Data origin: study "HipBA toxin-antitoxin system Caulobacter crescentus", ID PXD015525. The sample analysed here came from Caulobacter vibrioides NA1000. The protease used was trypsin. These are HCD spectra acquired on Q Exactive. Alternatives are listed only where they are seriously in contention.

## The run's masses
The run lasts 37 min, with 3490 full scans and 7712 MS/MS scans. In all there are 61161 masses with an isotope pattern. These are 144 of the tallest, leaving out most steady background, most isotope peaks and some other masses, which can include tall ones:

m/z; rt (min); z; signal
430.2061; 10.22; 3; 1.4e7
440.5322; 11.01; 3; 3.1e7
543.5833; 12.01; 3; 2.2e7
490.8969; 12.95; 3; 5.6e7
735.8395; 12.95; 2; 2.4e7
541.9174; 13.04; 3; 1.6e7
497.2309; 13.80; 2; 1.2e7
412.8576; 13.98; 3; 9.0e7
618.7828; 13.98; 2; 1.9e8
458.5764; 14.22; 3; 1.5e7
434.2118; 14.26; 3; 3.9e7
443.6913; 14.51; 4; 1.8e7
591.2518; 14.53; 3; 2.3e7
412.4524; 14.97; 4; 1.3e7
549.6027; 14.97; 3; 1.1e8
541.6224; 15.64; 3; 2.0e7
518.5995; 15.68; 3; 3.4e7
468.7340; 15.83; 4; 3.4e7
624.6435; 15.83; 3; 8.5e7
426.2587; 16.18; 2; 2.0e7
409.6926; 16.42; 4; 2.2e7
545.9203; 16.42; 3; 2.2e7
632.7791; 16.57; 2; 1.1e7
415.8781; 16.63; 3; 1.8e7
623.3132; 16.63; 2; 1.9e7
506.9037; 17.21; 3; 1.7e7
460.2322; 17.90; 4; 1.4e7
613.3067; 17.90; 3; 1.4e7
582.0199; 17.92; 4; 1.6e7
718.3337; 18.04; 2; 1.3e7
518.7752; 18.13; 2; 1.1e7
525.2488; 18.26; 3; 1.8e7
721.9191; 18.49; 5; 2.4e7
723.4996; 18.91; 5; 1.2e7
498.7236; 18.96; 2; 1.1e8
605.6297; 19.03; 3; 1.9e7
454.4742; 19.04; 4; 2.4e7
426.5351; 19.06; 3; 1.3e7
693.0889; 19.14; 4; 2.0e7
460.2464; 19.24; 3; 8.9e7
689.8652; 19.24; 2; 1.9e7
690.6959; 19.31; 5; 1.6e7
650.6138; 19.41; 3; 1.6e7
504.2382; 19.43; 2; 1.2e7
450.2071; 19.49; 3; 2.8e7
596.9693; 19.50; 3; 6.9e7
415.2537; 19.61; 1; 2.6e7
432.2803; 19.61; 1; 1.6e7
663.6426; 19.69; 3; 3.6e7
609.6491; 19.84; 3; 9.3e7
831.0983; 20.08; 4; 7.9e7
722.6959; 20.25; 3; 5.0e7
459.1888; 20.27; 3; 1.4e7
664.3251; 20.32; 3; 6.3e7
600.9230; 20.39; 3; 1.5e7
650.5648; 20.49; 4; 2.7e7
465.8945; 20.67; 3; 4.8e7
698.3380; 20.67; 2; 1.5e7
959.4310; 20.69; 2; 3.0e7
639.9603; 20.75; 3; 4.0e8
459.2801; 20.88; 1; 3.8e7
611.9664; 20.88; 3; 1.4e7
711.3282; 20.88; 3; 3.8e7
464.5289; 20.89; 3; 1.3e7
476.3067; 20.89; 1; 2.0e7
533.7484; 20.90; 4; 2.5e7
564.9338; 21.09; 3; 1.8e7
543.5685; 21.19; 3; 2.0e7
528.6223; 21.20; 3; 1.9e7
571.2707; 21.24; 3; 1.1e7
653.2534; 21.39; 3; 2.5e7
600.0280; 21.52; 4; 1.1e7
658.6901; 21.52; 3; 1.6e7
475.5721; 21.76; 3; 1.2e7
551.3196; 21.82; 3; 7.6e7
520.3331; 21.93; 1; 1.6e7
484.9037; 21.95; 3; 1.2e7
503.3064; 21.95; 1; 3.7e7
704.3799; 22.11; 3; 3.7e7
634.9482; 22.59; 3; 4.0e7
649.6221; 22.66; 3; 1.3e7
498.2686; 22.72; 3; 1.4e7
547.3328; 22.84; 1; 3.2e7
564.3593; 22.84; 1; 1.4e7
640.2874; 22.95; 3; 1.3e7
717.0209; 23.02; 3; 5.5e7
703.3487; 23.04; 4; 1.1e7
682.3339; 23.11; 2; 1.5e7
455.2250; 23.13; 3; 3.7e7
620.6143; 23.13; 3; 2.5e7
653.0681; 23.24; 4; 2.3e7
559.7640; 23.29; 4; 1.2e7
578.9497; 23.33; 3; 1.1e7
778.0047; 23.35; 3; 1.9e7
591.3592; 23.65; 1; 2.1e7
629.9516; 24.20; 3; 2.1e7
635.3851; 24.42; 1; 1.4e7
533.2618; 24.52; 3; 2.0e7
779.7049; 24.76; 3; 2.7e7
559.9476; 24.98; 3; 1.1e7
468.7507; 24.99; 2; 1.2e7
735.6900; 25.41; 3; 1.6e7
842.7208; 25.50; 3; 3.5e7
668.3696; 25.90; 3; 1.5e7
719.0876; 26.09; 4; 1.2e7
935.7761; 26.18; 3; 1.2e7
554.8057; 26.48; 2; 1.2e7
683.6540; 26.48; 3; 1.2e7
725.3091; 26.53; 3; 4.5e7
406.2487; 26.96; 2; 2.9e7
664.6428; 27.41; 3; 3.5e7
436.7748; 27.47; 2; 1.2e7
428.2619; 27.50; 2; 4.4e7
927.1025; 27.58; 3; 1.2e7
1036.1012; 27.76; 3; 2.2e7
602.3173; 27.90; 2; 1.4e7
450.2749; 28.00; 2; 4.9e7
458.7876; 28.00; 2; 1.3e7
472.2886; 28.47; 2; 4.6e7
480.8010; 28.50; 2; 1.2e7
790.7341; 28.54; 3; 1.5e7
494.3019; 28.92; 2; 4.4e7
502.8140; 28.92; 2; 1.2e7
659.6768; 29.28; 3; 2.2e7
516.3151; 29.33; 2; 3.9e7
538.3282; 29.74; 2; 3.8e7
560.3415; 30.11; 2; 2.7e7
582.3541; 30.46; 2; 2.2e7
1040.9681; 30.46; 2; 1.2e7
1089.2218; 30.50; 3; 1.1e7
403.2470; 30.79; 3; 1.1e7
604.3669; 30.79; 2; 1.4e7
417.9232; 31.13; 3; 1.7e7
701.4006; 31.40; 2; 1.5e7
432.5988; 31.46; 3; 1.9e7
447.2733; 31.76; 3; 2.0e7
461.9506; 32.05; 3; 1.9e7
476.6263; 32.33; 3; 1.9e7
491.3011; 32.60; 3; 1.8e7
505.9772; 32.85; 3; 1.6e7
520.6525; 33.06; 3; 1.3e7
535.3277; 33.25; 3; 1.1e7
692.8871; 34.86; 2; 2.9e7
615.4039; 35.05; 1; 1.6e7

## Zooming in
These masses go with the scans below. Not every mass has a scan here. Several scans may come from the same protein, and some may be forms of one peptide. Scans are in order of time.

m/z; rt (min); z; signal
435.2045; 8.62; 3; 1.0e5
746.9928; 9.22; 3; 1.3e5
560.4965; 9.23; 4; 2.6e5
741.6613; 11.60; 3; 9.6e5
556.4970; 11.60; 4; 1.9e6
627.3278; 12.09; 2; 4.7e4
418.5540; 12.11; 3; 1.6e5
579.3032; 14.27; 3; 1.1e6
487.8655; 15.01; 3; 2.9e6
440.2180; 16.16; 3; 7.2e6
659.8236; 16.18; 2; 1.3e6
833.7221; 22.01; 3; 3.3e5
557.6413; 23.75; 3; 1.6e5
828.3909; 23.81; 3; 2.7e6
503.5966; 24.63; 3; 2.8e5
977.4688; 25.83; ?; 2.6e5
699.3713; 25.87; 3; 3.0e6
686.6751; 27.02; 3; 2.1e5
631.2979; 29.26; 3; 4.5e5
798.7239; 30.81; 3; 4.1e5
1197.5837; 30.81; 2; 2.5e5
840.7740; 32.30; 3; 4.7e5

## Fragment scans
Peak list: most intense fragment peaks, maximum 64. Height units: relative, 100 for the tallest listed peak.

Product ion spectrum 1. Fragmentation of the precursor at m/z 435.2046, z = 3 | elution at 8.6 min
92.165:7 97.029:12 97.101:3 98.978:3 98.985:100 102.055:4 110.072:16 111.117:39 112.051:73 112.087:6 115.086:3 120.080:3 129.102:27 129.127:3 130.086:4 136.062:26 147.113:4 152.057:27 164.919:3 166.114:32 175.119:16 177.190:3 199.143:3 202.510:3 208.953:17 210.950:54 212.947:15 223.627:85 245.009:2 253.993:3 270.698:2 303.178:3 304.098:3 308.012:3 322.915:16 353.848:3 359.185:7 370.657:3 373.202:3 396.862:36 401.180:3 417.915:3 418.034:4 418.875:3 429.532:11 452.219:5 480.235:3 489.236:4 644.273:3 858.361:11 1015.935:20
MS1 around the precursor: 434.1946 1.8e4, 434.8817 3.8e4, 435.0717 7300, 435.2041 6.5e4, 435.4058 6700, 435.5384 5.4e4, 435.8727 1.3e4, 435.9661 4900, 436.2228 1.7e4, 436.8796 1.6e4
Likeliest peptide: DERGEGVDDRR
Reliability: 99%
Protein: Tim44-like domain protein (CCNA_03857, A0A0H3CE89)
Explained peaks:
| m/z | ion |
|---|---|
| 175.119 | y1 |
| 166.114 | y2^2 |
| 223.627 | y3^2 |
| 359.185 | y6^2 |
| 452.219 | y8^2 |
| 353.848 | y9^3 |
| 396.862 | y10^3 |
| 401.180 | b3 |
| 644.273 | b6 |
| 858.361 | b8 |
| 429.532 | prec-NH3^3 |
| 102.055 | Imm-E |
| 112.087 | Imm-R-NH3 |

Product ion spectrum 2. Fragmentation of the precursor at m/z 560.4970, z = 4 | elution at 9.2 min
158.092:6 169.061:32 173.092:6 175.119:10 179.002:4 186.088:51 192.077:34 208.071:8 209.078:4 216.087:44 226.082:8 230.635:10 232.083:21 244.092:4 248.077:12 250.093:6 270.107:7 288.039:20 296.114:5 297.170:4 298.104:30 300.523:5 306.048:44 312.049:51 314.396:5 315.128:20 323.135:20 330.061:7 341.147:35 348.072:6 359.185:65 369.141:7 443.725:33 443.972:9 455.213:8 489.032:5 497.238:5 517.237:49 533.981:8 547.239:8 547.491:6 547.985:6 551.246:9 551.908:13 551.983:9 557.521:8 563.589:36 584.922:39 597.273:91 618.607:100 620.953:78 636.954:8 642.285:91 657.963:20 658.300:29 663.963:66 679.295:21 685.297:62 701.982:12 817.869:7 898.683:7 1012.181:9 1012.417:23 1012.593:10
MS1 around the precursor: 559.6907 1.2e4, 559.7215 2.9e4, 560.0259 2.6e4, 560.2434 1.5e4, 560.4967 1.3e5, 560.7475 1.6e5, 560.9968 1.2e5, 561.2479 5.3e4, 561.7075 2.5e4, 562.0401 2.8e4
Likeliest peptide: ANEATTERAM[Oxidation]DSNDQERER
Reliability: 99%
Protein: Large ribosomal subunit assembly factor BipA (bipA, A0A0H3C6J8)
Explained peaks:
| m/z | ion |
|---|---|
| 175.119 | y1 |
| 230.635 | y3^2 |
| 359.185 | y5^2 |
| 517.237 | y8^2 |
| 551.246 | y13^3 |
| 584.922 | y14^3 |
| 618.607 | y15^3 |
| 642.285 | y16^3 |
| 685.297 | y17^3 |
| 186.088 | b2 |
| 315.128 | b3 |
| 169.061 | b2-NH3 |
| 298.104 | b3-NH3 |
| 369.141 | b4-NH3 |
| 158.092 | a2 |

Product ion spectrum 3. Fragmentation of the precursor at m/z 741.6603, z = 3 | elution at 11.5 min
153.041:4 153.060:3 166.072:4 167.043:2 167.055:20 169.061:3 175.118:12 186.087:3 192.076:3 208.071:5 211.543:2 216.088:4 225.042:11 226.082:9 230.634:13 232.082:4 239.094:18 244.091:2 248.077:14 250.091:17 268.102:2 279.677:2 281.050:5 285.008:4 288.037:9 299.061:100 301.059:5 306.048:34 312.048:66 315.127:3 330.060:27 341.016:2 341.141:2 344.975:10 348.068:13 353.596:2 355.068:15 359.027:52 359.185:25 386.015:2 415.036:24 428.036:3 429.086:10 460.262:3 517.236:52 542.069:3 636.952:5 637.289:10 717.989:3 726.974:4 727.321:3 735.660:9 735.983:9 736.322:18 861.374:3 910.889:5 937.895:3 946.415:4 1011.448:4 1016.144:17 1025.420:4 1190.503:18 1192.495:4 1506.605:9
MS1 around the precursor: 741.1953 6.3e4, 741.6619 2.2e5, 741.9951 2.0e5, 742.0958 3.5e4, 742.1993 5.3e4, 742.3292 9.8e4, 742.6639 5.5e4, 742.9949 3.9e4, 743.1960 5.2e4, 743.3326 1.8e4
Compared with scan 2, the neutral mass is about 16.00 Da lighter. Shared peaks include scan 2's b2, b3, y1, y3^2, y5^2 and y8^2. Shifted by that mass, divided by the ion's charge: that scan's y16^3 to 636.952.
Likeliest peptide: ANEATTERAMDSNDQERER
Reliability: 90%
Protein: Large ribosomal subunit assembly factor BipA (bipA, A0A0H3C6J8)
Explained peaks:
| m/z | ion |
|---|---|
| 175.118 | y1 |
| 460.262 | y3 |
| 230.634 | y3^2 |
| 359.185 | y5^2 |
| 517.236 | y8^2 |
| 636.952 | y16^3 |
| 186.087 | b2 |
| 315.127 | b3 |
| 1190.503 | b11 |
| 1506.605 | b14 |
| 910.889 | y15-NH3^2 |
| 946.415 | y16-NH3^2 |
| 169.061 | b2-NH3 |
| 735.660 | prec-H2O^3 |
| 735.983 | prec-NH3^3 |
| 637.289 | y16^3 iso1 |
| 736.322 | prec-NH3^3 iso1 |

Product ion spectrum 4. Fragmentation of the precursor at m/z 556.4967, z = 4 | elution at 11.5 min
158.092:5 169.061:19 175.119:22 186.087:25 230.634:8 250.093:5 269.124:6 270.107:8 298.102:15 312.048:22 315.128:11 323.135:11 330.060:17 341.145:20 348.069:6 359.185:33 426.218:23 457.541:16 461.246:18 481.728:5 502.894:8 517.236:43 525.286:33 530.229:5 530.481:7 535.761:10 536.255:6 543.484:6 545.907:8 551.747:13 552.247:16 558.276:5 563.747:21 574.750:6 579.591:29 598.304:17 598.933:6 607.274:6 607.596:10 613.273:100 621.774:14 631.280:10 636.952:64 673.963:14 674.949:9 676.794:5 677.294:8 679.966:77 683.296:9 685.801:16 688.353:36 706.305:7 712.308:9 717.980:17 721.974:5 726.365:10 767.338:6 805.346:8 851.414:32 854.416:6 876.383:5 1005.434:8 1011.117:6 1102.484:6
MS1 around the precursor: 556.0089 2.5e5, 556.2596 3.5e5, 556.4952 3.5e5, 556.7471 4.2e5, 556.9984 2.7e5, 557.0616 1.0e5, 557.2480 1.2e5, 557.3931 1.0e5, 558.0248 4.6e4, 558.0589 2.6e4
Same neutral mass as scan 3, in a different charge state and at about the same time. Recurring here: scan 3's b2, b3, y1, y3^2, y5^2, y8^2 and y16^3.
Likeliest peptide: ANEATTERAMDSNDQERER
Reliability: 99%
Protein: Large ribosomal subunit assembly factor BipA (bipA, A0A0H3C6J8)
Explained peaks:
| m/z | ion |
|---|---|
| 175.119 | y1 |
| 230.634 | y3^2 |
| 359.185 | y5^2 |
| 517.236 | y8^2 |
| 574.750 | y9^2 |
| 502.894 | y12^3 |
| 545.907 | y13^3 |
| 579.591 | y14^3 |
| 613.273 | y15^3 |
| 636.952 | y16^3 |
| 679.966 | y17^3 |
| 717.980 | y18^3 |
| 186.087 | b2 |
| 315.128 | b3 |
| 169.061 | b2-NH3 |
| 298.102 | b3-NH3 |
| 158.092 | a2 |

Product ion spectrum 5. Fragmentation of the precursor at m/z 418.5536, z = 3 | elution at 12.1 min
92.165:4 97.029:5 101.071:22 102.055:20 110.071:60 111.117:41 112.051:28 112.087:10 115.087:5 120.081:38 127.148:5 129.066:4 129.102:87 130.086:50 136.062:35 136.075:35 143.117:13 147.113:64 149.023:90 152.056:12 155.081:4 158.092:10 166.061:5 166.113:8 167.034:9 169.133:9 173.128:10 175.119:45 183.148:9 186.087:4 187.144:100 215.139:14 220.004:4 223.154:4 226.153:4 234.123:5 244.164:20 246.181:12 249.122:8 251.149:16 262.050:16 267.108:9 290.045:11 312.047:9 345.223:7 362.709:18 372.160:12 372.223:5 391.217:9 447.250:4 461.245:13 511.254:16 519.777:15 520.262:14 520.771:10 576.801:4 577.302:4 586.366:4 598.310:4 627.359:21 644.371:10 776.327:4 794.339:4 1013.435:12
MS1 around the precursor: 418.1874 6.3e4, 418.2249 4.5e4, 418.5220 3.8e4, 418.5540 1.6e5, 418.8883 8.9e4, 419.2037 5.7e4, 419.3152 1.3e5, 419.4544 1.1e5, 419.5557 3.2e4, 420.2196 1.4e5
Likeliest peptide: TLEEHNANVVK
Reliability: 99%
Protein: Endolytic murein transglycosylase (mltG, A0A0H3C7B6)
Explained peaks:
| m/z | ion |
|---|---|
| 147.113 | y1 |
| 246.181 | y2 |
| 173.128 | y3^2 |
| 644.371 | y6 |
| 391.217 | y7^2 |
| 520.262 | y9^2 |
| 576.801 | y10^2 |
| 215.139 | b2 |
| 129.102 | y1-H2O |
| 130.086 | y1-NH3 |
| 511.254 | y9-H2O^2 |
| 187.144 | a2 |
| 102.055 | Imm-E |
| 110.071 | Imm-H |
| 577.302 | y10^2 iso1 |

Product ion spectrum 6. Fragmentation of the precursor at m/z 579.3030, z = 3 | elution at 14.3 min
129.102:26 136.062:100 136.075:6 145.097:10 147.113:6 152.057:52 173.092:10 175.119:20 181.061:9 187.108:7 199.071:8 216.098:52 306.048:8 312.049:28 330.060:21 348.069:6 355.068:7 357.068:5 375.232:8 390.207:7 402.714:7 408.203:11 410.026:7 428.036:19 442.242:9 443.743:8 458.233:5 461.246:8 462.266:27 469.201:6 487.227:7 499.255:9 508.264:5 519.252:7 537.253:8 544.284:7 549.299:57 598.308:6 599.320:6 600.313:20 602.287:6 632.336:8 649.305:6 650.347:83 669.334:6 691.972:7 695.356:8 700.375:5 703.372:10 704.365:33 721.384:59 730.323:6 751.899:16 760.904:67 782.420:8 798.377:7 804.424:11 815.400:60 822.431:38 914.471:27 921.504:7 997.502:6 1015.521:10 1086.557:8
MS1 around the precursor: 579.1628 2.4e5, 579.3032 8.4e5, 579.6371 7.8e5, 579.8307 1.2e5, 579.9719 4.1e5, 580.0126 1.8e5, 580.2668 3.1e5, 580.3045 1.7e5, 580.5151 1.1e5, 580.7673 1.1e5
Likeliest peptide: SQINRTDVTATSSTVR
Reliability: 99%
Protein: Long-chain fatty acid transport protein (CCNA_02179, A0A0H3CA13)
Explained peaks:
| m/z | ion |
|---|---|
| 175.119 | y1 |
| 375.232 | y3 |
| 462.266 | y4 |
| 549.299 | y5 |
| 650.347 | y6 |
| 721.384 | y7 |
| 822.431 | y8 |
| 921.504 | y9 |
| 704.365 | y13^2 |
| 760.904 | y14^2 |
| 216.098 | b2 |
| 599.320 | b5 |
| 700.375 | b6 |
| 815.400 | b7 |
| 408.203 | b7^2 |
| 914.471 | b8 |
| 1015.521 | b9 |
| 508.264 | b9^2 |
| 1086.557 | b10 |
| 632.336 | y6-H2O |
| 703.372 | y7-H2O |
| 804.424 | y8-H2O |
| 402.714 | y8-H2O^2 |
| 695.356 | y13-H2O^2 |
| 751.899 | y14-H2O^2 |
| 199.071 | b2-NH3 |
| 798.377 | b7-NH3 |
| 997.502 | b9-H2O |
| 499.255 | b9-H2O^2 |
| 145.097 | TA-CO internal |
| 173.092 | TA internal |
| 487.227 | NRTD internal |

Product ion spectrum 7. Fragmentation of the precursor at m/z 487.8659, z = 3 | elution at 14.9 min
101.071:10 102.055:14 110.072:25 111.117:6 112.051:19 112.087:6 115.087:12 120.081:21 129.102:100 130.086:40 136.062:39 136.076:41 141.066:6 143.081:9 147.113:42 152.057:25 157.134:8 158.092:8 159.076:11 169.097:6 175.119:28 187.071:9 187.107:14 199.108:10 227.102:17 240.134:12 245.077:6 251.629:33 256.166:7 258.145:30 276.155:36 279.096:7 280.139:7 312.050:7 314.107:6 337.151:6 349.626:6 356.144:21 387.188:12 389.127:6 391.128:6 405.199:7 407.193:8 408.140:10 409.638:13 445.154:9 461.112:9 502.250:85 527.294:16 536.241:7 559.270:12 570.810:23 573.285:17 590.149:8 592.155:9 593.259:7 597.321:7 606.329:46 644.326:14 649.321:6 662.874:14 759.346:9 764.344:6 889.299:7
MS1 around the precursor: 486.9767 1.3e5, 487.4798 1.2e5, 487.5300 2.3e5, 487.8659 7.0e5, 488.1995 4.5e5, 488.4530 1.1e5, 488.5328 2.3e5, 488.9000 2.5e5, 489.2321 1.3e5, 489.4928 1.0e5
Likeliest peptide: not identified

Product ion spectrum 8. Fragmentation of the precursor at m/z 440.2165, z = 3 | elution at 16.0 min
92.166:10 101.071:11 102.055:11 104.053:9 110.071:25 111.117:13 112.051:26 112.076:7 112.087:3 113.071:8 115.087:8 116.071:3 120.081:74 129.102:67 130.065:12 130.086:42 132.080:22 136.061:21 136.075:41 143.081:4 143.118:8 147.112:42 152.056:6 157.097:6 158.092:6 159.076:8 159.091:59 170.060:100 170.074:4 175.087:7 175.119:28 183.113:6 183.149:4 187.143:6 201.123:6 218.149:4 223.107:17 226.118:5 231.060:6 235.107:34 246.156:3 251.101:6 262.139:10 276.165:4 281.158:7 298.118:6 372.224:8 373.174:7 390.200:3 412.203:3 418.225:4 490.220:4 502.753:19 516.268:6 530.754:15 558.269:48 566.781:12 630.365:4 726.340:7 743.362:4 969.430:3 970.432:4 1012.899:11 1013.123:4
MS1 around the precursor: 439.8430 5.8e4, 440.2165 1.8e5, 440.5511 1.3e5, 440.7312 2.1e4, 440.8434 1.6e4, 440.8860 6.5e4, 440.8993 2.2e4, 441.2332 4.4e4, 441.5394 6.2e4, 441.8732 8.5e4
Likeliest peptide: WQITREDQDK
Reliability: 99%
Protein: Acetyl-CoA acetyltransferase (CCNA_00544, A0A0H3C5Q0)
Explained peaks:
| m/z | ion |
|---|---|
| 147.112 | y1 |
| 262.139 | y2 |
| 390.200 | y3 |
| 502.753 | y8^2 |
| 566.781 | y9^2 |
| 129.102 | y1-H2O |
| 130.086 | y1-NH3 |
| 373.174 | y3-NH3 |
| 558.269 | y9-NH3^2 |
| 298.118 | b2-NH3 |
| 101.071 | Imm-Q |
| 102.055 | Imm-E |
| 112.087 | Imm-R-NH3 |
| 159.091 | Imm-W |

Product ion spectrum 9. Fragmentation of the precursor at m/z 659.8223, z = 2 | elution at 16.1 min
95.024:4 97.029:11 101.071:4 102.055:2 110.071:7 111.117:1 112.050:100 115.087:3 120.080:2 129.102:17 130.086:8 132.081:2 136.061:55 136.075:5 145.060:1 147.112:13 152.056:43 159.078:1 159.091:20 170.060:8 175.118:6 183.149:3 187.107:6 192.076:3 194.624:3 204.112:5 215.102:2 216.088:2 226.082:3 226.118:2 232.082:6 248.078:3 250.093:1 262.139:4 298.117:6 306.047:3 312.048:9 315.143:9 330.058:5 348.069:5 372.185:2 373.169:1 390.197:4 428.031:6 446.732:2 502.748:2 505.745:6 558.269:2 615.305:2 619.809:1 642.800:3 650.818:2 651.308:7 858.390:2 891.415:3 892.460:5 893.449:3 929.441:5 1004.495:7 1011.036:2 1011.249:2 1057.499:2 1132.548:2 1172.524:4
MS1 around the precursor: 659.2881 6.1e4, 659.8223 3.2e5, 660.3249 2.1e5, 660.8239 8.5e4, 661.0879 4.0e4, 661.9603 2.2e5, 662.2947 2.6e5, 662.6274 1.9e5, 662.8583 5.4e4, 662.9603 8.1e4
Same neutral mass as scan 8, at another charge and at about the same time. Recurring here: scan 8's y1, y2, y3 and y8^2.
Likeliest peptide: WQITREDQDK
Reliability: 99%
Protein: Acetyl-CoA acetyltransferase (CCNA_00544, A0A0H3C5Q0)
Explained peaks:
| m/z | ion |
|---|---|
| 147.112 | y1 |
| 262.139 | y2 |
| 390.197 | y3 |
| 891.415 | y7 |
| 1004.495 | y8 |
| 502.748 | y8^2 |
| 1132.548 | y9 |
| 315.143 | b2 |
| 929.441 | b7 |
| 1057.499 | b8 |
| 1172.524 | b9 |
| 129.102 | y1-H2O |
| 130.086 | y1-NH3 |
| 372.185 | y3-H2O |
| 373.169 | y3-NH3 |
| 558.269 | y9-NH3^2 |
| 298.117 | b2-NH3 |
| 650.818 | prec-H2O^2 |
| 651.308 | prec-NH3^2 |
| 101.071 | Imm-Q |
| 102.055 | Imm-E |
| 159.091 | Imm-W |

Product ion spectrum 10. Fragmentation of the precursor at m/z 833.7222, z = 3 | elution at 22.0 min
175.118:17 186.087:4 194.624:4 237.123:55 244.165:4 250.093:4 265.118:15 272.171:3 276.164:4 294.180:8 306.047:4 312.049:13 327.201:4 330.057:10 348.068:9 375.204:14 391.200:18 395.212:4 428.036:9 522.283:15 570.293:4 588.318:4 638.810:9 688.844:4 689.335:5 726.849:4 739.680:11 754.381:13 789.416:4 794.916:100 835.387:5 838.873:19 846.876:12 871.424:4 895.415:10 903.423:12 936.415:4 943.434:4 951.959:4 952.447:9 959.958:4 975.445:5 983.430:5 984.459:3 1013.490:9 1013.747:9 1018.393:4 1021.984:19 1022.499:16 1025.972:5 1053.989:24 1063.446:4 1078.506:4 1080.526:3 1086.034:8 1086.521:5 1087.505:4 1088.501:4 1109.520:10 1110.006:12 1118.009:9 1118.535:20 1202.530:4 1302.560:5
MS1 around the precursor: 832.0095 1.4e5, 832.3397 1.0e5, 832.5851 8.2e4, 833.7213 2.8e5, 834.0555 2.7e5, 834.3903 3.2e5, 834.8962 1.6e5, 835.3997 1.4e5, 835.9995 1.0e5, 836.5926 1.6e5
Likeliest peptide: TYQGM[Oxidation]IIGENSRSDDLDVNPMK
Reliability: 90%
Protein: Large ribosomal subunit assembly factor BipA (bipA, A0A0H3C6J8)
Explained peaks:
| m/z | ion |
|---|---|
| 375.204 | y3 |
| 588.318 | y5 |
| 838.873 | y15^2 |
| 895.415 | y16^2 |
| 951.959 | y17^2 |
| 1053.989 | y19^2 |
| 1118.009 | y20^2 |
| 265.118 | b2 |
| 943.434 | y17-NH3^2 |
| 1021.984 | y19-CH4SO^2 |
| 1109.520 | y20-NH3^2 |
| 237.123 | a2 |

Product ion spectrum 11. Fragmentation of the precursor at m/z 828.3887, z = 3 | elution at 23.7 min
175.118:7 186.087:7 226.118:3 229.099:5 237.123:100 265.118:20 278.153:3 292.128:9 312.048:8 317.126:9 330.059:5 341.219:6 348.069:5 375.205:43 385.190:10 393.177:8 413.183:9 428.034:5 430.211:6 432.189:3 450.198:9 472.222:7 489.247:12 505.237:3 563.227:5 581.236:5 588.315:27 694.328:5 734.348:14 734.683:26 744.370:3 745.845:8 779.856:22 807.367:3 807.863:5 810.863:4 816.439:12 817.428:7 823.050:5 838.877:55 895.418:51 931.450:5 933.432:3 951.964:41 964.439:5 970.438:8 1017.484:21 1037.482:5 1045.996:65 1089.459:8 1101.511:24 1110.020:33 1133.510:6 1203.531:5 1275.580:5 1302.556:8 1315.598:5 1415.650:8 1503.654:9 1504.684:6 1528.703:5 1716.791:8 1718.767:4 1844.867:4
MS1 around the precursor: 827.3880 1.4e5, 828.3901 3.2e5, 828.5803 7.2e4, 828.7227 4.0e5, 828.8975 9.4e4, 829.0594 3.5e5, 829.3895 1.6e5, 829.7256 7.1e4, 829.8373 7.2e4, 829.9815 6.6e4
Against scan 10, this peptide measures about 16.00 Da lighter. Shared peaks include scan 10's b2, y3, y5, y15^2, y16^2 and y17^2. Moved by the same mass, divided by the ion's charge: that scan's y19^2 to 1045.996, y20^2 to 1110.020.
Likeliest peptide: TYQGMIIGENSRSDDLDVNPMK
Reliability: 99%
Protein: Large ribosomal subunit assembly factor BipA (bipA, A0A0H3C6J8)
Explained peaks:
| m/z | ion |
|---|---|
| 278.153 | y2 |
| 375.205 | y3 |
| 489.247 | y4 |
| 588.315 | y5 |
| 931.450 | y8 |
| 1133.510 | y10 |
| 745.845 | y13^2 |
| 838.877 | y15^2 |
| 895.418 | y16^2 |
| 951.964 | y17^2 |
| 1017.484 | y18^2 |
| 1045.996 | y19^2 |
| 1110.020 | y20^2 |
| 265.118 | b2 |
| 393.177 | b3 |
| 450.198 | b4 |
| 581.236 | b5 |
| 694.328 | b6 |
| 472.222 | y4-NH3 |
| 1037.482 | y19-NH3^2 |
| 1101.511 | y20-NH3^2 |
| 432.189 | b4-H2O |
| 563.227 | b5-H2O |
| 237.123 | a2 |
| 186.087 | QG internal |
| 229.099 | PM internal |
| 292.128 | YQ internal |
| 317.126 | QGM internal |
| 430.211 | QGMI internal |

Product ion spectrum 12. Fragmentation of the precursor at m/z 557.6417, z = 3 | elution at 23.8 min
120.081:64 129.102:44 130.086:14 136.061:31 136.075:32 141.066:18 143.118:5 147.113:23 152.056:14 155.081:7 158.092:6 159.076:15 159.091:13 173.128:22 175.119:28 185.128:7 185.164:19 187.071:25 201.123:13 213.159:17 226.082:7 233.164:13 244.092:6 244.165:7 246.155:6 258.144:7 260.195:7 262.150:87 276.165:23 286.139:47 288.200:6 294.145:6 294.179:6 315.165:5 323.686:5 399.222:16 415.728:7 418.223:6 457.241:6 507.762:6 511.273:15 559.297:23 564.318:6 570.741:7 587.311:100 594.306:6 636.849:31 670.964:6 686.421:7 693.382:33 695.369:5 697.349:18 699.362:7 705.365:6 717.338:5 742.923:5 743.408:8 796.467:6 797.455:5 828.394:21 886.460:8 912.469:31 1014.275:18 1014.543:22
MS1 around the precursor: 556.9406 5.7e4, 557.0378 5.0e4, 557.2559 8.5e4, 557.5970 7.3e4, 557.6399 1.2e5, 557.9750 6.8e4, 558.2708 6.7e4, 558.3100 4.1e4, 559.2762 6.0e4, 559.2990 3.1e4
Likeliest peptide: ADVLVPTITDRIDSR
Reliability: 99%
Protein: Gluconate 2-dehydrogenase/glyoxylate reductase/hydroxypyruvate reductase (CCNA_03838, A0A0H3CE75)
Explained peaks:
| m/z | ion |
|---|---|
| 175.119 | y1 |
| 262.150 | y2 |
| 323.686 | y5^2 |
| 587.311 | y10^2 |
| 636.849 | y11^2 |
| 693.382 | y12^2 |
| 742.923 | y13^2 |
| 187.071 | b2 |
| 286.139 | b3 |
| 399.222 | b4 |
| 158.092 | y1-NH3 |
| 159.076 | a2 |
| 258.144 | a3 |

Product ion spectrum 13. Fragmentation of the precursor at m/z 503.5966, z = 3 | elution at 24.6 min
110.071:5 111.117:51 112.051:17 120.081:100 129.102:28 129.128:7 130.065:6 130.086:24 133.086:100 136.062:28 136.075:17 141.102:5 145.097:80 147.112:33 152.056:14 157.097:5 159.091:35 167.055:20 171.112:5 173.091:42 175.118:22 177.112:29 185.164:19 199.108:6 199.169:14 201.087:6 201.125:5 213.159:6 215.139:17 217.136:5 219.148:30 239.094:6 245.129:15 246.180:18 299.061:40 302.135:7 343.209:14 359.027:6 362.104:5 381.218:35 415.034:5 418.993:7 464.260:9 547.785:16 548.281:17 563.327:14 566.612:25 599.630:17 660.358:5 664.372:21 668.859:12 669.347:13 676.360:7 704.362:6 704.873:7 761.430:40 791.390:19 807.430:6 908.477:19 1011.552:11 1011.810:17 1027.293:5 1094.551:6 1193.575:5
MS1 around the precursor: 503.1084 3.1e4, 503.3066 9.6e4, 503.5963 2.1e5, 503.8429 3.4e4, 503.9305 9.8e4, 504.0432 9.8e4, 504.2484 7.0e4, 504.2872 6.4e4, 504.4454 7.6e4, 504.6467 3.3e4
Likeliest peptide: TAELWTFEREVK
Reliability: 99%
Protein: Tim44-like domain protein (CCNA_03857, A0A0H3CE89)
Explained peaks:
| m/z | ion |
|---|---|
| 147.112 | y1 |
| 246.180 | y2 |
| 660.358 | y5 |
| 807.430 | y6 |
| 908.477 | y7 |
| 1094.551 | y8 |
| 547.785 | y8^2 |
| 704.362 | y11^2 |
| 173.091 | b2 |
| 302.135 | b3 |
| 129.102 | y1-H2O |
| 130.086 | y1-NH3 |
| 145.097 | a2 |
| 548.281 | LWTF internal |
| 120.081 | Imm-F |
| 159.091 | Imm-W |
Likely interfering peptide: FVPTVFAAR, charge 2, m/z 504.29; its peaks: y1 175.118, y4 464.260, y5 563.327, y6 664.372, y7 761.430

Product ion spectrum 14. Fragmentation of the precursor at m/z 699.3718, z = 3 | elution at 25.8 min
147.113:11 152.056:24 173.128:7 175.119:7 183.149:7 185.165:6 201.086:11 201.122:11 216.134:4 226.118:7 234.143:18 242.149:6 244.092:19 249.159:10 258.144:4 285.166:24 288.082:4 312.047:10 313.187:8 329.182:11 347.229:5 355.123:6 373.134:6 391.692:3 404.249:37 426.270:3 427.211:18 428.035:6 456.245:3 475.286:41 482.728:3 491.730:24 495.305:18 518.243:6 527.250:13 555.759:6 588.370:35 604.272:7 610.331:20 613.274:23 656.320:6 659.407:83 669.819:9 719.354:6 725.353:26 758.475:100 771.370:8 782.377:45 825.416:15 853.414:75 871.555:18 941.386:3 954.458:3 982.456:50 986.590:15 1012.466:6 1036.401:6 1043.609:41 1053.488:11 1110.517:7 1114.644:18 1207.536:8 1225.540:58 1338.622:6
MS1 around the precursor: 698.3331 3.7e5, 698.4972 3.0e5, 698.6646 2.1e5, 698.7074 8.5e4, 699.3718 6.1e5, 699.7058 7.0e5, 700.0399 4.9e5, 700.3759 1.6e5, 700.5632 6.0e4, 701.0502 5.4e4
Likeliest peptide: RQPIDDGAEAGDIVAIAGLSK
Reliability: 99%
Protein: Large ribosomal subunit assembly factor BipA (bipA, A0A0H3C6J8)
Explained peaks:
| m/z | ion |
|---|---|
| 147.113 | y1 |
| 234.143 | y2 |
| 347.229 | y3 |
| 404.249 | y4 |
| 475.286 | y5 |
| 588.370 | y6 |
| 659.407 | y7 |
| 758.475 | y8 |
| 871.555 | y9 |
| 986.590 | y10 |
| 1043.609 | y11 |
| 1114.644 | y12 |
| 285.166 | b2 |
| 495.305 | b4 |
| 610.331 | b5 |
| 725.353 | b6 |
| 782.377 | b7 |
| 391.692 | b7^2 |
| 853.414 | b8 |
| 427.211 | b8^2 |
| 982.456 | b9 |
| 491.730 | b9^2 |
| 1053.488 | b10 |
| 527.250 | b10^2 |
| 1110.517 | b11 |
| 555.759 | b11^2 |
| 1225.540 | b12 |
| 613.274 | b12^2 |
| 1338.622 | b13 |
| 669.819 | b13^2 |
| 719.354 | b14^2 |
| 216.134 | y2-H2O |
| 482.728 | b9-H2O^2 |
| 518.243 | b10-H2O^2 |
| 1207.536 | b12-H2O |
| 604.272 | b12-H2O^2 |
| 825.416 | a8 |
| 954.458 | a9 |
| 173.128 | LS-CO internal |
| 201.086 | AE internal |
| 201.122 | LS internal |
| 226.118 | QP internal |
| 242.149 | IAG internal |
| 244.092 | DGA internal |
| 258.144 | GLS internal |
| 288.082 | DDG internal |
| 313.187 | AIAG internal |
| 329.182 | AGLS internal |
| 373.134 | DGAE internal |

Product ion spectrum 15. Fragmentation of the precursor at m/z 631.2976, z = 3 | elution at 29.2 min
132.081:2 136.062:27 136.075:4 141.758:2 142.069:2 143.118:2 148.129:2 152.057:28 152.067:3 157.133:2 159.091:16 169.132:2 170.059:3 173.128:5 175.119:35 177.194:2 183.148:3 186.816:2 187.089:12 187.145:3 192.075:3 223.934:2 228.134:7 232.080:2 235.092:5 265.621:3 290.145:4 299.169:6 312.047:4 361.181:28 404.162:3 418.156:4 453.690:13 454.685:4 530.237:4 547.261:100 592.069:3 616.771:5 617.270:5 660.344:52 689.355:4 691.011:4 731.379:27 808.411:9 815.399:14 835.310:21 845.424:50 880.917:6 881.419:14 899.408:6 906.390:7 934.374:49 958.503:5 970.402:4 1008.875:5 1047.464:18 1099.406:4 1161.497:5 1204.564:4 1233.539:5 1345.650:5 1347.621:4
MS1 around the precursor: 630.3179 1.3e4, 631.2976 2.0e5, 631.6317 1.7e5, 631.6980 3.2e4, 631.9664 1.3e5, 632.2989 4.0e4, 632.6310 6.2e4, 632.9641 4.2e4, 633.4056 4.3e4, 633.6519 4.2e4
Likeliest peptide: MMDDRDAVLNALWADR
Reliability: 99%
Protein: Endolytic murein transglycosylase (mltG, A0A0H3C7B6)
Explained peaks:
| m/z | ion |
|---|---|
| 175.119 | y1 |
| 290.145 | y2 |
| 361.181 | y3 |
| 547.261 | y4 |
| 660.344 | y5 |
| 731.379 | y6 |
| 845.424 | y7 |
| 958.503 | y8 |
| 815.399 | y14^2 |
| 880.917 | y15^2 |
| 835.310 | b7 |
| 418.156 | b7^2 |
| 934.374 | b8 |
| 1047.464 | b9 |
| 1161.497 | b10 |
| 616.771 | b11^2 |
| 530.237 | y4-NH3 |
| 265.621 | y4-NH3^2 |
| 235.092 | a2 |
| 228.134 | LN internal |
| 299.169 | LNA internal |
| 159.091 | Imm-W |
| 617.270 | b11^2 iso1 |

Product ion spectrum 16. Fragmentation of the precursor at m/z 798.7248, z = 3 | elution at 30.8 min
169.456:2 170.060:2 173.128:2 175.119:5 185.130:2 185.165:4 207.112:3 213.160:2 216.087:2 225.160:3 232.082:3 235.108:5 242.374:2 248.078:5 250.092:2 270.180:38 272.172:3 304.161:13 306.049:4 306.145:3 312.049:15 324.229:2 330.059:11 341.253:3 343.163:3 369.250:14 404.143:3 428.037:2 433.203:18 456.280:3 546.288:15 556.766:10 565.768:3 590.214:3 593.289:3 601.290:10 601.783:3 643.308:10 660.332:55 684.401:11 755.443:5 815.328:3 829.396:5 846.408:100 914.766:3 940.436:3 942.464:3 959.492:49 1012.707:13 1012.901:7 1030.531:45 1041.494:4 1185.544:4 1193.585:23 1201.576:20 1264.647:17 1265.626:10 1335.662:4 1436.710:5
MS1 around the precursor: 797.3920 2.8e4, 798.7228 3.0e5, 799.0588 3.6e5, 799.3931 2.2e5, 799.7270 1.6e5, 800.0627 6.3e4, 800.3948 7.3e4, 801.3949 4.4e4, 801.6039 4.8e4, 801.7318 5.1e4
Likeliest peptide: GVLVSNSDGETAAYALWNLEER
Reliability: 99%
Protein: Large ribosomal subunit assembly factor BipA (bipA, A0A0H3C6J8)
Explained peaks:
| m/z | ion |
|---|---|
| 175.119 | y1 |
| 304.161 | y2 |
| 433.203 | y3 |
| 546.288 | y4 |
| 660.332 | y5 |
| 846.408 | y6 |
| 959.492 | y7 |
| 1030.531 | y8 |
| 1193.585 | y9 |
| 1264.647 | y10 |
| 1335.662 | y11 |
| 1436.710 | y12 |
| 270.180 | b3 |
| 369.250 | b4 |
| 456.280 | b5 |
| 829.396 | b9 |
| 1201.576 | b13 |
| 643.308 | y5-NH3 |
| 942.464 | y7-NH3 |
| 940.436 | b10-H2O |
| 1041.494 | b11-H2O |
| 341.253 | a4 |
| 185.130 | AL internal |
| 185.165 | VL-CO internal |
| 207.112 | AY-CO internal |
| 213.160 | VL internal |
| 235.108 | AY internal |
| 306.145 | AAY internal |
| 404.143 | SNSD internal |

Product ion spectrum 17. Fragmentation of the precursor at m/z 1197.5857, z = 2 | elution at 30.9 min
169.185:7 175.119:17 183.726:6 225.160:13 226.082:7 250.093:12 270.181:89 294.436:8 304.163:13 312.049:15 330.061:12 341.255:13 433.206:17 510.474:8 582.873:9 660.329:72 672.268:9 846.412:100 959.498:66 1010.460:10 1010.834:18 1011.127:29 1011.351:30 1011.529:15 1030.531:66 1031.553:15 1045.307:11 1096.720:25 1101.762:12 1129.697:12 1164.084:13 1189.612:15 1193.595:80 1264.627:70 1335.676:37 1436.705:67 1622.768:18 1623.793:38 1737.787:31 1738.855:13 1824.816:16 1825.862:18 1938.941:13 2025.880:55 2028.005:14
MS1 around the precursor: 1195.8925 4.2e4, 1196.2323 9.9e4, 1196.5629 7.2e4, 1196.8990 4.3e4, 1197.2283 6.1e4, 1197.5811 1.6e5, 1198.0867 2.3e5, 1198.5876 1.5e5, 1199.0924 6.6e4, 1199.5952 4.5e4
Same neutral mass as scan 16, in a different charge state and at about the same time. The peaks in common include that scan's y5, y6, y7, y8, y9, y10, y11 and y12.
Likeliest peptide: GVLVSNSDGETAAYALWNLEER
Reliability: 99%
Protein: Large ribosomal subunit assembly factor BipA (bipA, A0A0H3C6J8)
Explained peaks:
| m/z | ion |
|---|---|
| 175.119 | y1 |
| 304.163 | y2 |
| 433.206 | y3 |
| 660.329 | y5 |
| 846.412 | y6 |
| 959.498 | y7 |
| 1030.531 | y8 |
| 1193.595 | y9 |
| 1264.627 | y10 |
| 1335.676 | y11 |
| 1436.705 | y12 |
| 1622.768 | y14 |
| 1737.787 | y15 |
| 1824.816 | y16 |
| 2025.880 | y18 |
| 270.181 | b3 |

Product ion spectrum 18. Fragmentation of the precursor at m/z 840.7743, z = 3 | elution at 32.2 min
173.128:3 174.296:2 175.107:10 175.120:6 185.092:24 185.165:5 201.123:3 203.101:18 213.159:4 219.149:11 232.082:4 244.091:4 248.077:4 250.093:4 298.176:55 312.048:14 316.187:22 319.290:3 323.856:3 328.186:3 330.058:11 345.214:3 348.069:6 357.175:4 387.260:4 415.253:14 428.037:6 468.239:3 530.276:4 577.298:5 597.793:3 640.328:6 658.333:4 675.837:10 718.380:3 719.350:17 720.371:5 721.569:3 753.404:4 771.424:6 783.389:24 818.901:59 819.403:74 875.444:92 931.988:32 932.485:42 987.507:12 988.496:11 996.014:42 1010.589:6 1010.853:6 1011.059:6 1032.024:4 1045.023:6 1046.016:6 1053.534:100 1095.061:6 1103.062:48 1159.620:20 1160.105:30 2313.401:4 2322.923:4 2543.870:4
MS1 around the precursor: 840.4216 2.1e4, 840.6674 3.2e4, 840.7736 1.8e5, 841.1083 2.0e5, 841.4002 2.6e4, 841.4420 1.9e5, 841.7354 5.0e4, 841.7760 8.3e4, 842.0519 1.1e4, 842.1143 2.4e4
Likeliest peptide: TTLVDQLLAQSGVFRANEATTER
Reliability: 99%
Protein: Large ribosomal subunit assembly factor BipA (bipA, A0A0H3C6J8)
Explained peaks:
| m/z | ion |
|---|---|
| 175.120 | y1 |
| 577.298 | y5 |
| 597.793 | y10^2 |
| 675.837 | y12^2 |
| 719.350 | y13^2 |
| 783.389 | y14^2 |
| 818.901 | y15^2 |
| 875.444 | y16^2 |
| 931.988 | y17^2 |
| 996.014 | y18^2 |
| 1053.534 | y19^2 |
| 1103.062 | y20^2 |
| 1159.620 | y21^2 |
| 203.101 | b2 |
| 316.187 | b3 |
| 415.253 | b4 |
| 530.276 | b5 |
| 658.333 | b6 |
| 771.424 | b7 |
| 987.507 | y18-NH3^2 |
| 1045.023 | y19-NH3^2 |
| 185.092 | b2-H2O |
| 298.176 | b3-H2O |
| 640.328 | b6-H2O |
| 753.404 | b7-H2O |
| 175.107 | a2 |
| 387.260 | a4 |
| 185.165 | LV-CO internal |
| 213.159 | LV internal |
| 244.091 | DQ internal |
| 328.186 | LVD internal |
| 357.175 | DQL internal |
| 819.403 | y15^2 iso1 |
| 932.485 | y17^2 iso1 |

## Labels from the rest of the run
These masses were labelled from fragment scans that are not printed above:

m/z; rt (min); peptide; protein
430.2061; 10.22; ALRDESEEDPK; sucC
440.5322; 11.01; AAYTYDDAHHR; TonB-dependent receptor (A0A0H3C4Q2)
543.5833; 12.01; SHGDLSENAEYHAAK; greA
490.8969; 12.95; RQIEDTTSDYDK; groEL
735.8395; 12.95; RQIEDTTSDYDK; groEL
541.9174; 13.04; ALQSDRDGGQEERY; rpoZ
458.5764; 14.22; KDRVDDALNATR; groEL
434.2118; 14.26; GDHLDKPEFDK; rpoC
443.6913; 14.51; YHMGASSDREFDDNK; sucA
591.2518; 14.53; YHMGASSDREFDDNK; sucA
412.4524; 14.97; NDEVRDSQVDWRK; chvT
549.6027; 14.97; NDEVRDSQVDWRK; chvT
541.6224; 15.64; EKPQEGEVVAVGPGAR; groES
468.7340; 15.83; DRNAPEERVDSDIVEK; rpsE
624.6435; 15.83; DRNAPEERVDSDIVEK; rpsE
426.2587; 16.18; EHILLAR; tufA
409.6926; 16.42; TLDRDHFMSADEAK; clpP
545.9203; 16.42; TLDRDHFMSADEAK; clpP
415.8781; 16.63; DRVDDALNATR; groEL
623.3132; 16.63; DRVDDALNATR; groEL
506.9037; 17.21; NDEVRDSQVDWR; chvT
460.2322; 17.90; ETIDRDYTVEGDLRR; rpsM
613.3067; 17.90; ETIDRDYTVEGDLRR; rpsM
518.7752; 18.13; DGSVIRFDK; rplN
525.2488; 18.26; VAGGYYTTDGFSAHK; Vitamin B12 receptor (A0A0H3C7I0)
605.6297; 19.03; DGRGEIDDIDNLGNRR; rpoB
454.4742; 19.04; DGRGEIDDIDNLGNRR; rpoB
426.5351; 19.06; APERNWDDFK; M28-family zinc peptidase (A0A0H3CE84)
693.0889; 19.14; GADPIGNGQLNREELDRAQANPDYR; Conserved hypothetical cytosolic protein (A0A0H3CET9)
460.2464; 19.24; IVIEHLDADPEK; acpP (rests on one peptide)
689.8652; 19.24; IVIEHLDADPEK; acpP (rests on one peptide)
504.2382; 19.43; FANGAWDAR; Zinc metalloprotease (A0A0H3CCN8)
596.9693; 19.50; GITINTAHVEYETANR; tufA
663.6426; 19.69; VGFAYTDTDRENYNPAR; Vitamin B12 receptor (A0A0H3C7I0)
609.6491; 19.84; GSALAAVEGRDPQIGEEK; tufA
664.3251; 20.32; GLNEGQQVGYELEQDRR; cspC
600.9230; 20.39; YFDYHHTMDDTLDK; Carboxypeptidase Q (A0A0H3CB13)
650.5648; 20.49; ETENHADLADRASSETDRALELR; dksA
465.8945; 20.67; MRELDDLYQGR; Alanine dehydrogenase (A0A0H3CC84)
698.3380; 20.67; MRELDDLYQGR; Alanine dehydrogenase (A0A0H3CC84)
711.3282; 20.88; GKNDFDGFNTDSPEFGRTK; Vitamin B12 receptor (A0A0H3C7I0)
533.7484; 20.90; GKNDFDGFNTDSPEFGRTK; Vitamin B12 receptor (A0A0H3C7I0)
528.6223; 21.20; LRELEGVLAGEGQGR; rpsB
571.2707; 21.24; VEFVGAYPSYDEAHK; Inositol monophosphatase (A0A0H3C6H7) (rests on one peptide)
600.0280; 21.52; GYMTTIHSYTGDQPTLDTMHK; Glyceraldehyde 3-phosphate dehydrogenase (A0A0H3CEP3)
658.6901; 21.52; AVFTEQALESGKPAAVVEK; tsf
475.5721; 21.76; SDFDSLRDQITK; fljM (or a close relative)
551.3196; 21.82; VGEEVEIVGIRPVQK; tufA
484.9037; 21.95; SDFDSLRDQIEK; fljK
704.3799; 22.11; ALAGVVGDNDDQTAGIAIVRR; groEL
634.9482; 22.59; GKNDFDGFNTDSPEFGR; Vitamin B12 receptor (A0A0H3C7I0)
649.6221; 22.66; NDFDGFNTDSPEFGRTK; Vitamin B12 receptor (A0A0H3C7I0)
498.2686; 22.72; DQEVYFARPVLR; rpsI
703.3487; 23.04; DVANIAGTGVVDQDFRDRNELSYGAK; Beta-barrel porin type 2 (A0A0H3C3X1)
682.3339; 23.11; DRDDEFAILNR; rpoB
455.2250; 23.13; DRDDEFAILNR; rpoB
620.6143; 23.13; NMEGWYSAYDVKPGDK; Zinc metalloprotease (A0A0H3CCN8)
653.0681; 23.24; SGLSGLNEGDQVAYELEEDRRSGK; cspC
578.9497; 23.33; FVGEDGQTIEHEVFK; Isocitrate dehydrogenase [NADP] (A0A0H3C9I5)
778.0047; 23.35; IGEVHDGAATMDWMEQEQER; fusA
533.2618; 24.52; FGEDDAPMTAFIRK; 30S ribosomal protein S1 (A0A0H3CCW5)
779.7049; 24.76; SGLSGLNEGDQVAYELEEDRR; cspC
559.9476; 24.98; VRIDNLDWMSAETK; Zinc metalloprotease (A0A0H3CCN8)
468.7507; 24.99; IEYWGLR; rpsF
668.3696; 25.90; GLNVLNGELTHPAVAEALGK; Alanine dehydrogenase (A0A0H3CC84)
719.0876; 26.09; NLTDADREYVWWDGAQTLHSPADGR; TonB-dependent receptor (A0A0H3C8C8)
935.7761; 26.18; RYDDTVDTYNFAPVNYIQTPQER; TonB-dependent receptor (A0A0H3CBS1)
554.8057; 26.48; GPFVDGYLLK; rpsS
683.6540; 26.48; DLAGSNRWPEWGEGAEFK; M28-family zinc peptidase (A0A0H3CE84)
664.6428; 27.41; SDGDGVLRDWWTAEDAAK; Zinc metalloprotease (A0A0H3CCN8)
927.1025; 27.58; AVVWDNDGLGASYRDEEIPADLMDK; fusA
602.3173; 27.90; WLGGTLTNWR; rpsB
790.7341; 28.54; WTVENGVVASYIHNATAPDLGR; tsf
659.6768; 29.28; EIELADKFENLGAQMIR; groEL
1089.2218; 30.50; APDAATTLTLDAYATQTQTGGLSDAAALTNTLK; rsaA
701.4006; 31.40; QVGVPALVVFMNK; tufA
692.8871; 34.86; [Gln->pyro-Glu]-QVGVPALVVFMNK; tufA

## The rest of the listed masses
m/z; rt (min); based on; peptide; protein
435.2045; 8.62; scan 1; DERGEGVDDRR; Tim44-like domain protein (A0A0H3CE89)
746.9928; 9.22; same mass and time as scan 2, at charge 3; ANEATTERAM[Oxidation]DSNDQERER; bipA
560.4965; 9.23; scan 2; ANEATTERAM[Oxidation]DSNDQERER; bipA
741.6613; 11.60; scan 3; ANEATTERAMDSNDQERER; bipA
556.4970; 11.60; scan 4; ANEATTERAMDSNDQERER; bipA
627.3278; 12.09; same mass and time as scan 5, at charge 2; TLEEHNANVVK; mltG
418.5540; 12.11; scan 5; TLEEHNANVVK; mltG
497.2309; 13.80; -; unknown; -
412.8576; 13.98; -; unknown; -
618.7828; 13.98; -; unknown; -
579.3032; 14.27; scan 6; SQINRTDVTATSSTVR; Long-chain fatty acid transport protein (A0A0H3CA13)
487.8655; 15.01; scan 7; unknown; -
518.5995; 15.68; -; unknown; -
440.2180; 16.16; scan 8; WQITREDQDK; Acetyl-CoA acetyltransferase (A0A0H3C5Q0)
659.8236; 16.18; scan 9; WQITREDQDK; Acetyl-CoA acetyltransferase (A0A0H3C5Q0)
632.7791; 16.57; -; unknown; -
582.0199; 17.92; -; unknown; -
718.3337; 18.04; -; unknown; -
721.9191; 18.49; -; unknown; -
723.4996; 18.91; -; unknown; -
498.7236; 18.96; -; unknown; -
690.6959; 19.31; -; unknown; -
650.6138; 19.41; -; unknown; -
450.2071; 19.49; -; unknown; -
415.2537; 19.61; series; probably an ethoxylated polymer, in a series 44.026 Da apart in neutral mass; -
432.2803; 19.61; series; probably an ethoxylated polymer, in a series 44.026 Da apart in neutral mass; -
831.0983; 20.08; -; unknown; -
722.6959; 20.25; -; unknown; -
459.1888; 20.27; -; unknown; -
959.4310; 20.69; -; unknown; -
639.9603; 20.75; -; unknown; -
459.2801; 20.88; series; probably an ethoxylated polymer, in a series 44.026 Da apart in neutral mass; -
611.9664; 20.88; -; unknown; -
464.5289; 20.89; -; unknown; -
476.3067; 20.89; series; probably an ethoxylated polymer, in a series 44.026 Da apart in neutral mass; -
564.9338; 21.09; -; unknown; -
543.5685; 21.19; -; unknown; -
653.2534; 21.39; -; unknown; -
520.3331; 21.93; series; probably an ethoxylated polymer, in a series 44.026 Da apart in neutral mass; -
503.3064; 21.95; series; probably an ethoxylated polymer, in a series 44.026 Da apart in neutral mass; -
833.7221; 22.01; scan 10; TYQGM[Oxidation]IIGENSRSDDLDVNPMK; bipA
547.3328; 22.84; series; probably an ethoxylated polymer, in a series 44.026 Da apart in neutral mass; -
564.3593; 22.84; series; probably an ethoxylated polymer, in a series 44.026 Da apart in neutral mass; -
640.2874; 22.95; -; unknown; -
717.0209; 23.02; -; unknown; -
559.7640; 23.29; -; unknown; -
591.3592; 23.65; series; probably an ethoxylated polymer, in a series 44.026 Da apart in neutral mass; -
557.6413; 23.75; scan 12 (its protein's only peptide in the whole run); ADVLVPTITDRIDSR; Gluconate 2-dehydrogenase/glyoxylate reductase/hydroxypyruvate reductase (A0A0H3CE75) (rests on one peptide)
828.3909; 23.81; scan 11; TYQGMIIGENSRSDDLDVNPMK; bipA
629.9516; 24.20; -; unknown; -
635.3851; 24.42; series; probably an ethoxylated polymer, in a series 44.026 Da apart in neutral mass; -
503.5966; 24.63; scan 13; TAELWTFEREVK; Tim44-like domain protein (A0A0H3CE89)
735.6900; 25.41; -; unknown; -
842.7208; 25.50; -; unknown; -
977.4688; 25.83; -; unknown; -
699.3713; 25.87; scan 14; RQPIDDGAEAGDIVAIAGLSK; bipA
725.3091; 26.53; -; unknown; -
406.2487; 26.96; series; probably an ethoxylated polymer, in a series 44.026 Da apart in neutral mass; -
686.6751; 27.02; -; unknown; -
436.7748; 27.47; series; probably an ethoxylated polymer, in a series 44.026 Da apart in neutral mass; -
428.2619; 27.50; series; probably an ethoxylated polymer, in a series 44.026 Da apart in neutral mass; -
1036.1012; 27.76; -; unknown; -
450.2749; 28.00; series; probably an ethoxylated polymer, in a series 44.026 Da apart in neutral mass; -
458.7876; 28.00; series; probably an ethoxylated polymer, in a series 44.026 Da apart in neutral mass; -
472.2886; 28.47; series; probably an ethoxylated polymer, in a series 44.026 Da apart in neutral mass; -
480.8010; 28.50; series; probably an ethoxylated polymer, in a series 44.026 Da apart in neutral mass; -
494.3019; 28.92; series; probably an ethoxylated polymer, in a series 44.026 Da apart in neutral mass; -
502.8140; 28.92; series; probably an ethoxylated polymer, in a series 44.026 Da apart in neutral mass; -
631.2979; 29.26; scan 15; MMDDRDAVLNALWADR; mltG
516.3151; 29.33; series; probably an ethoxylated polymer, in a series 44.026 Da apart in neutral mass; -
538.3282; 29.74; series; probably an ethoxylated polymer, in a series 44.026 Da apart in neutral mass; -
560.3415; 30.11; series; probably an ethoxylated polymer, in a series 44.026 Da apart in neutral mass; -
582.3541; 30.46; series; probably an ethoxylated polymer, in a series 44.026 Da apart in neutral mass; -
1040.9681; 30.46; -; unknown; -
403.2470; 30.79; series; probably an ethoxylated polymer, in a series 44.026 Da apart in neutral mass; -
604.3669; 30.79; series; probably an ethoxylated polymer, in a series 44.026 Da apart in neutral mass; -
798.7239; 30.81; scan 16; GVLVSNSDGETAAYALWNLEER; bipA
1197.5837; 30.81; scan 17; GVLVSNSDGETAAYALWNLEER; bipA
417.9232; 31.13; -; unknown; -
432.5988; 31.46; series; probably an ethoxylated polymer, in a series 44.026 Da apart in neutral mass; -
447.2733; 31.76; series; probably an ethoxylated polymer, in a series 44.026 Da apart in neutral mass; -
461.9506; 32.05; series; probably an ethoxylated polymer, in a series 44.026 Da apart in neutral mass; -
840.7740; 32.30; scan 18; TTLVDQLLAQSGVFRANEATTER; bipA
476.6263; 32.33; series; probably an ethoxylated polymer, in a series 44.026 Da apart in neutral mass; -
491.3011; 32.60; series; probably an ethoxylated polymer, in a series 44.026 Da apart in neutral mass; -
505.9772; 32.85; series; probably an ethoxylated polymer, in a series 44.026 Da apart in neutral mass; -
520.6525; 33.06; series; probably an ethoxylated polymer, in a series 44.026 Da apart in neutral mass; -
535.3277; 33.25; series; probably an ethoxylated polymer, in a series 44.026 Da apart in neutral mass; -
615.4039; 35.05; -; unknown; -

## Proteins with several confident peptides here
- Scans 1 and 13: 2 peptides of Tim44-like domain protein (CCNA_03857, A0A0H3CE89). These scans cover residues 162-184 of its 200 residues.
- Scans 2, 3, 4, 10, 11, 14, 16, 17 and 18: 5 peptides of Large ribosomal subunit assembly factor BipA (bipA, A0A0H3C6J8). These scans cover residues 17-50, 267-287, 492-513 and 524-545 of its 610 residues.
- Scans 5 and 15: 2 peptides of Endolytic murein transglycosylase (mltG, A0A0H3C7B6). These scans cover residues 192-207 and 332-342 of its 366 residues.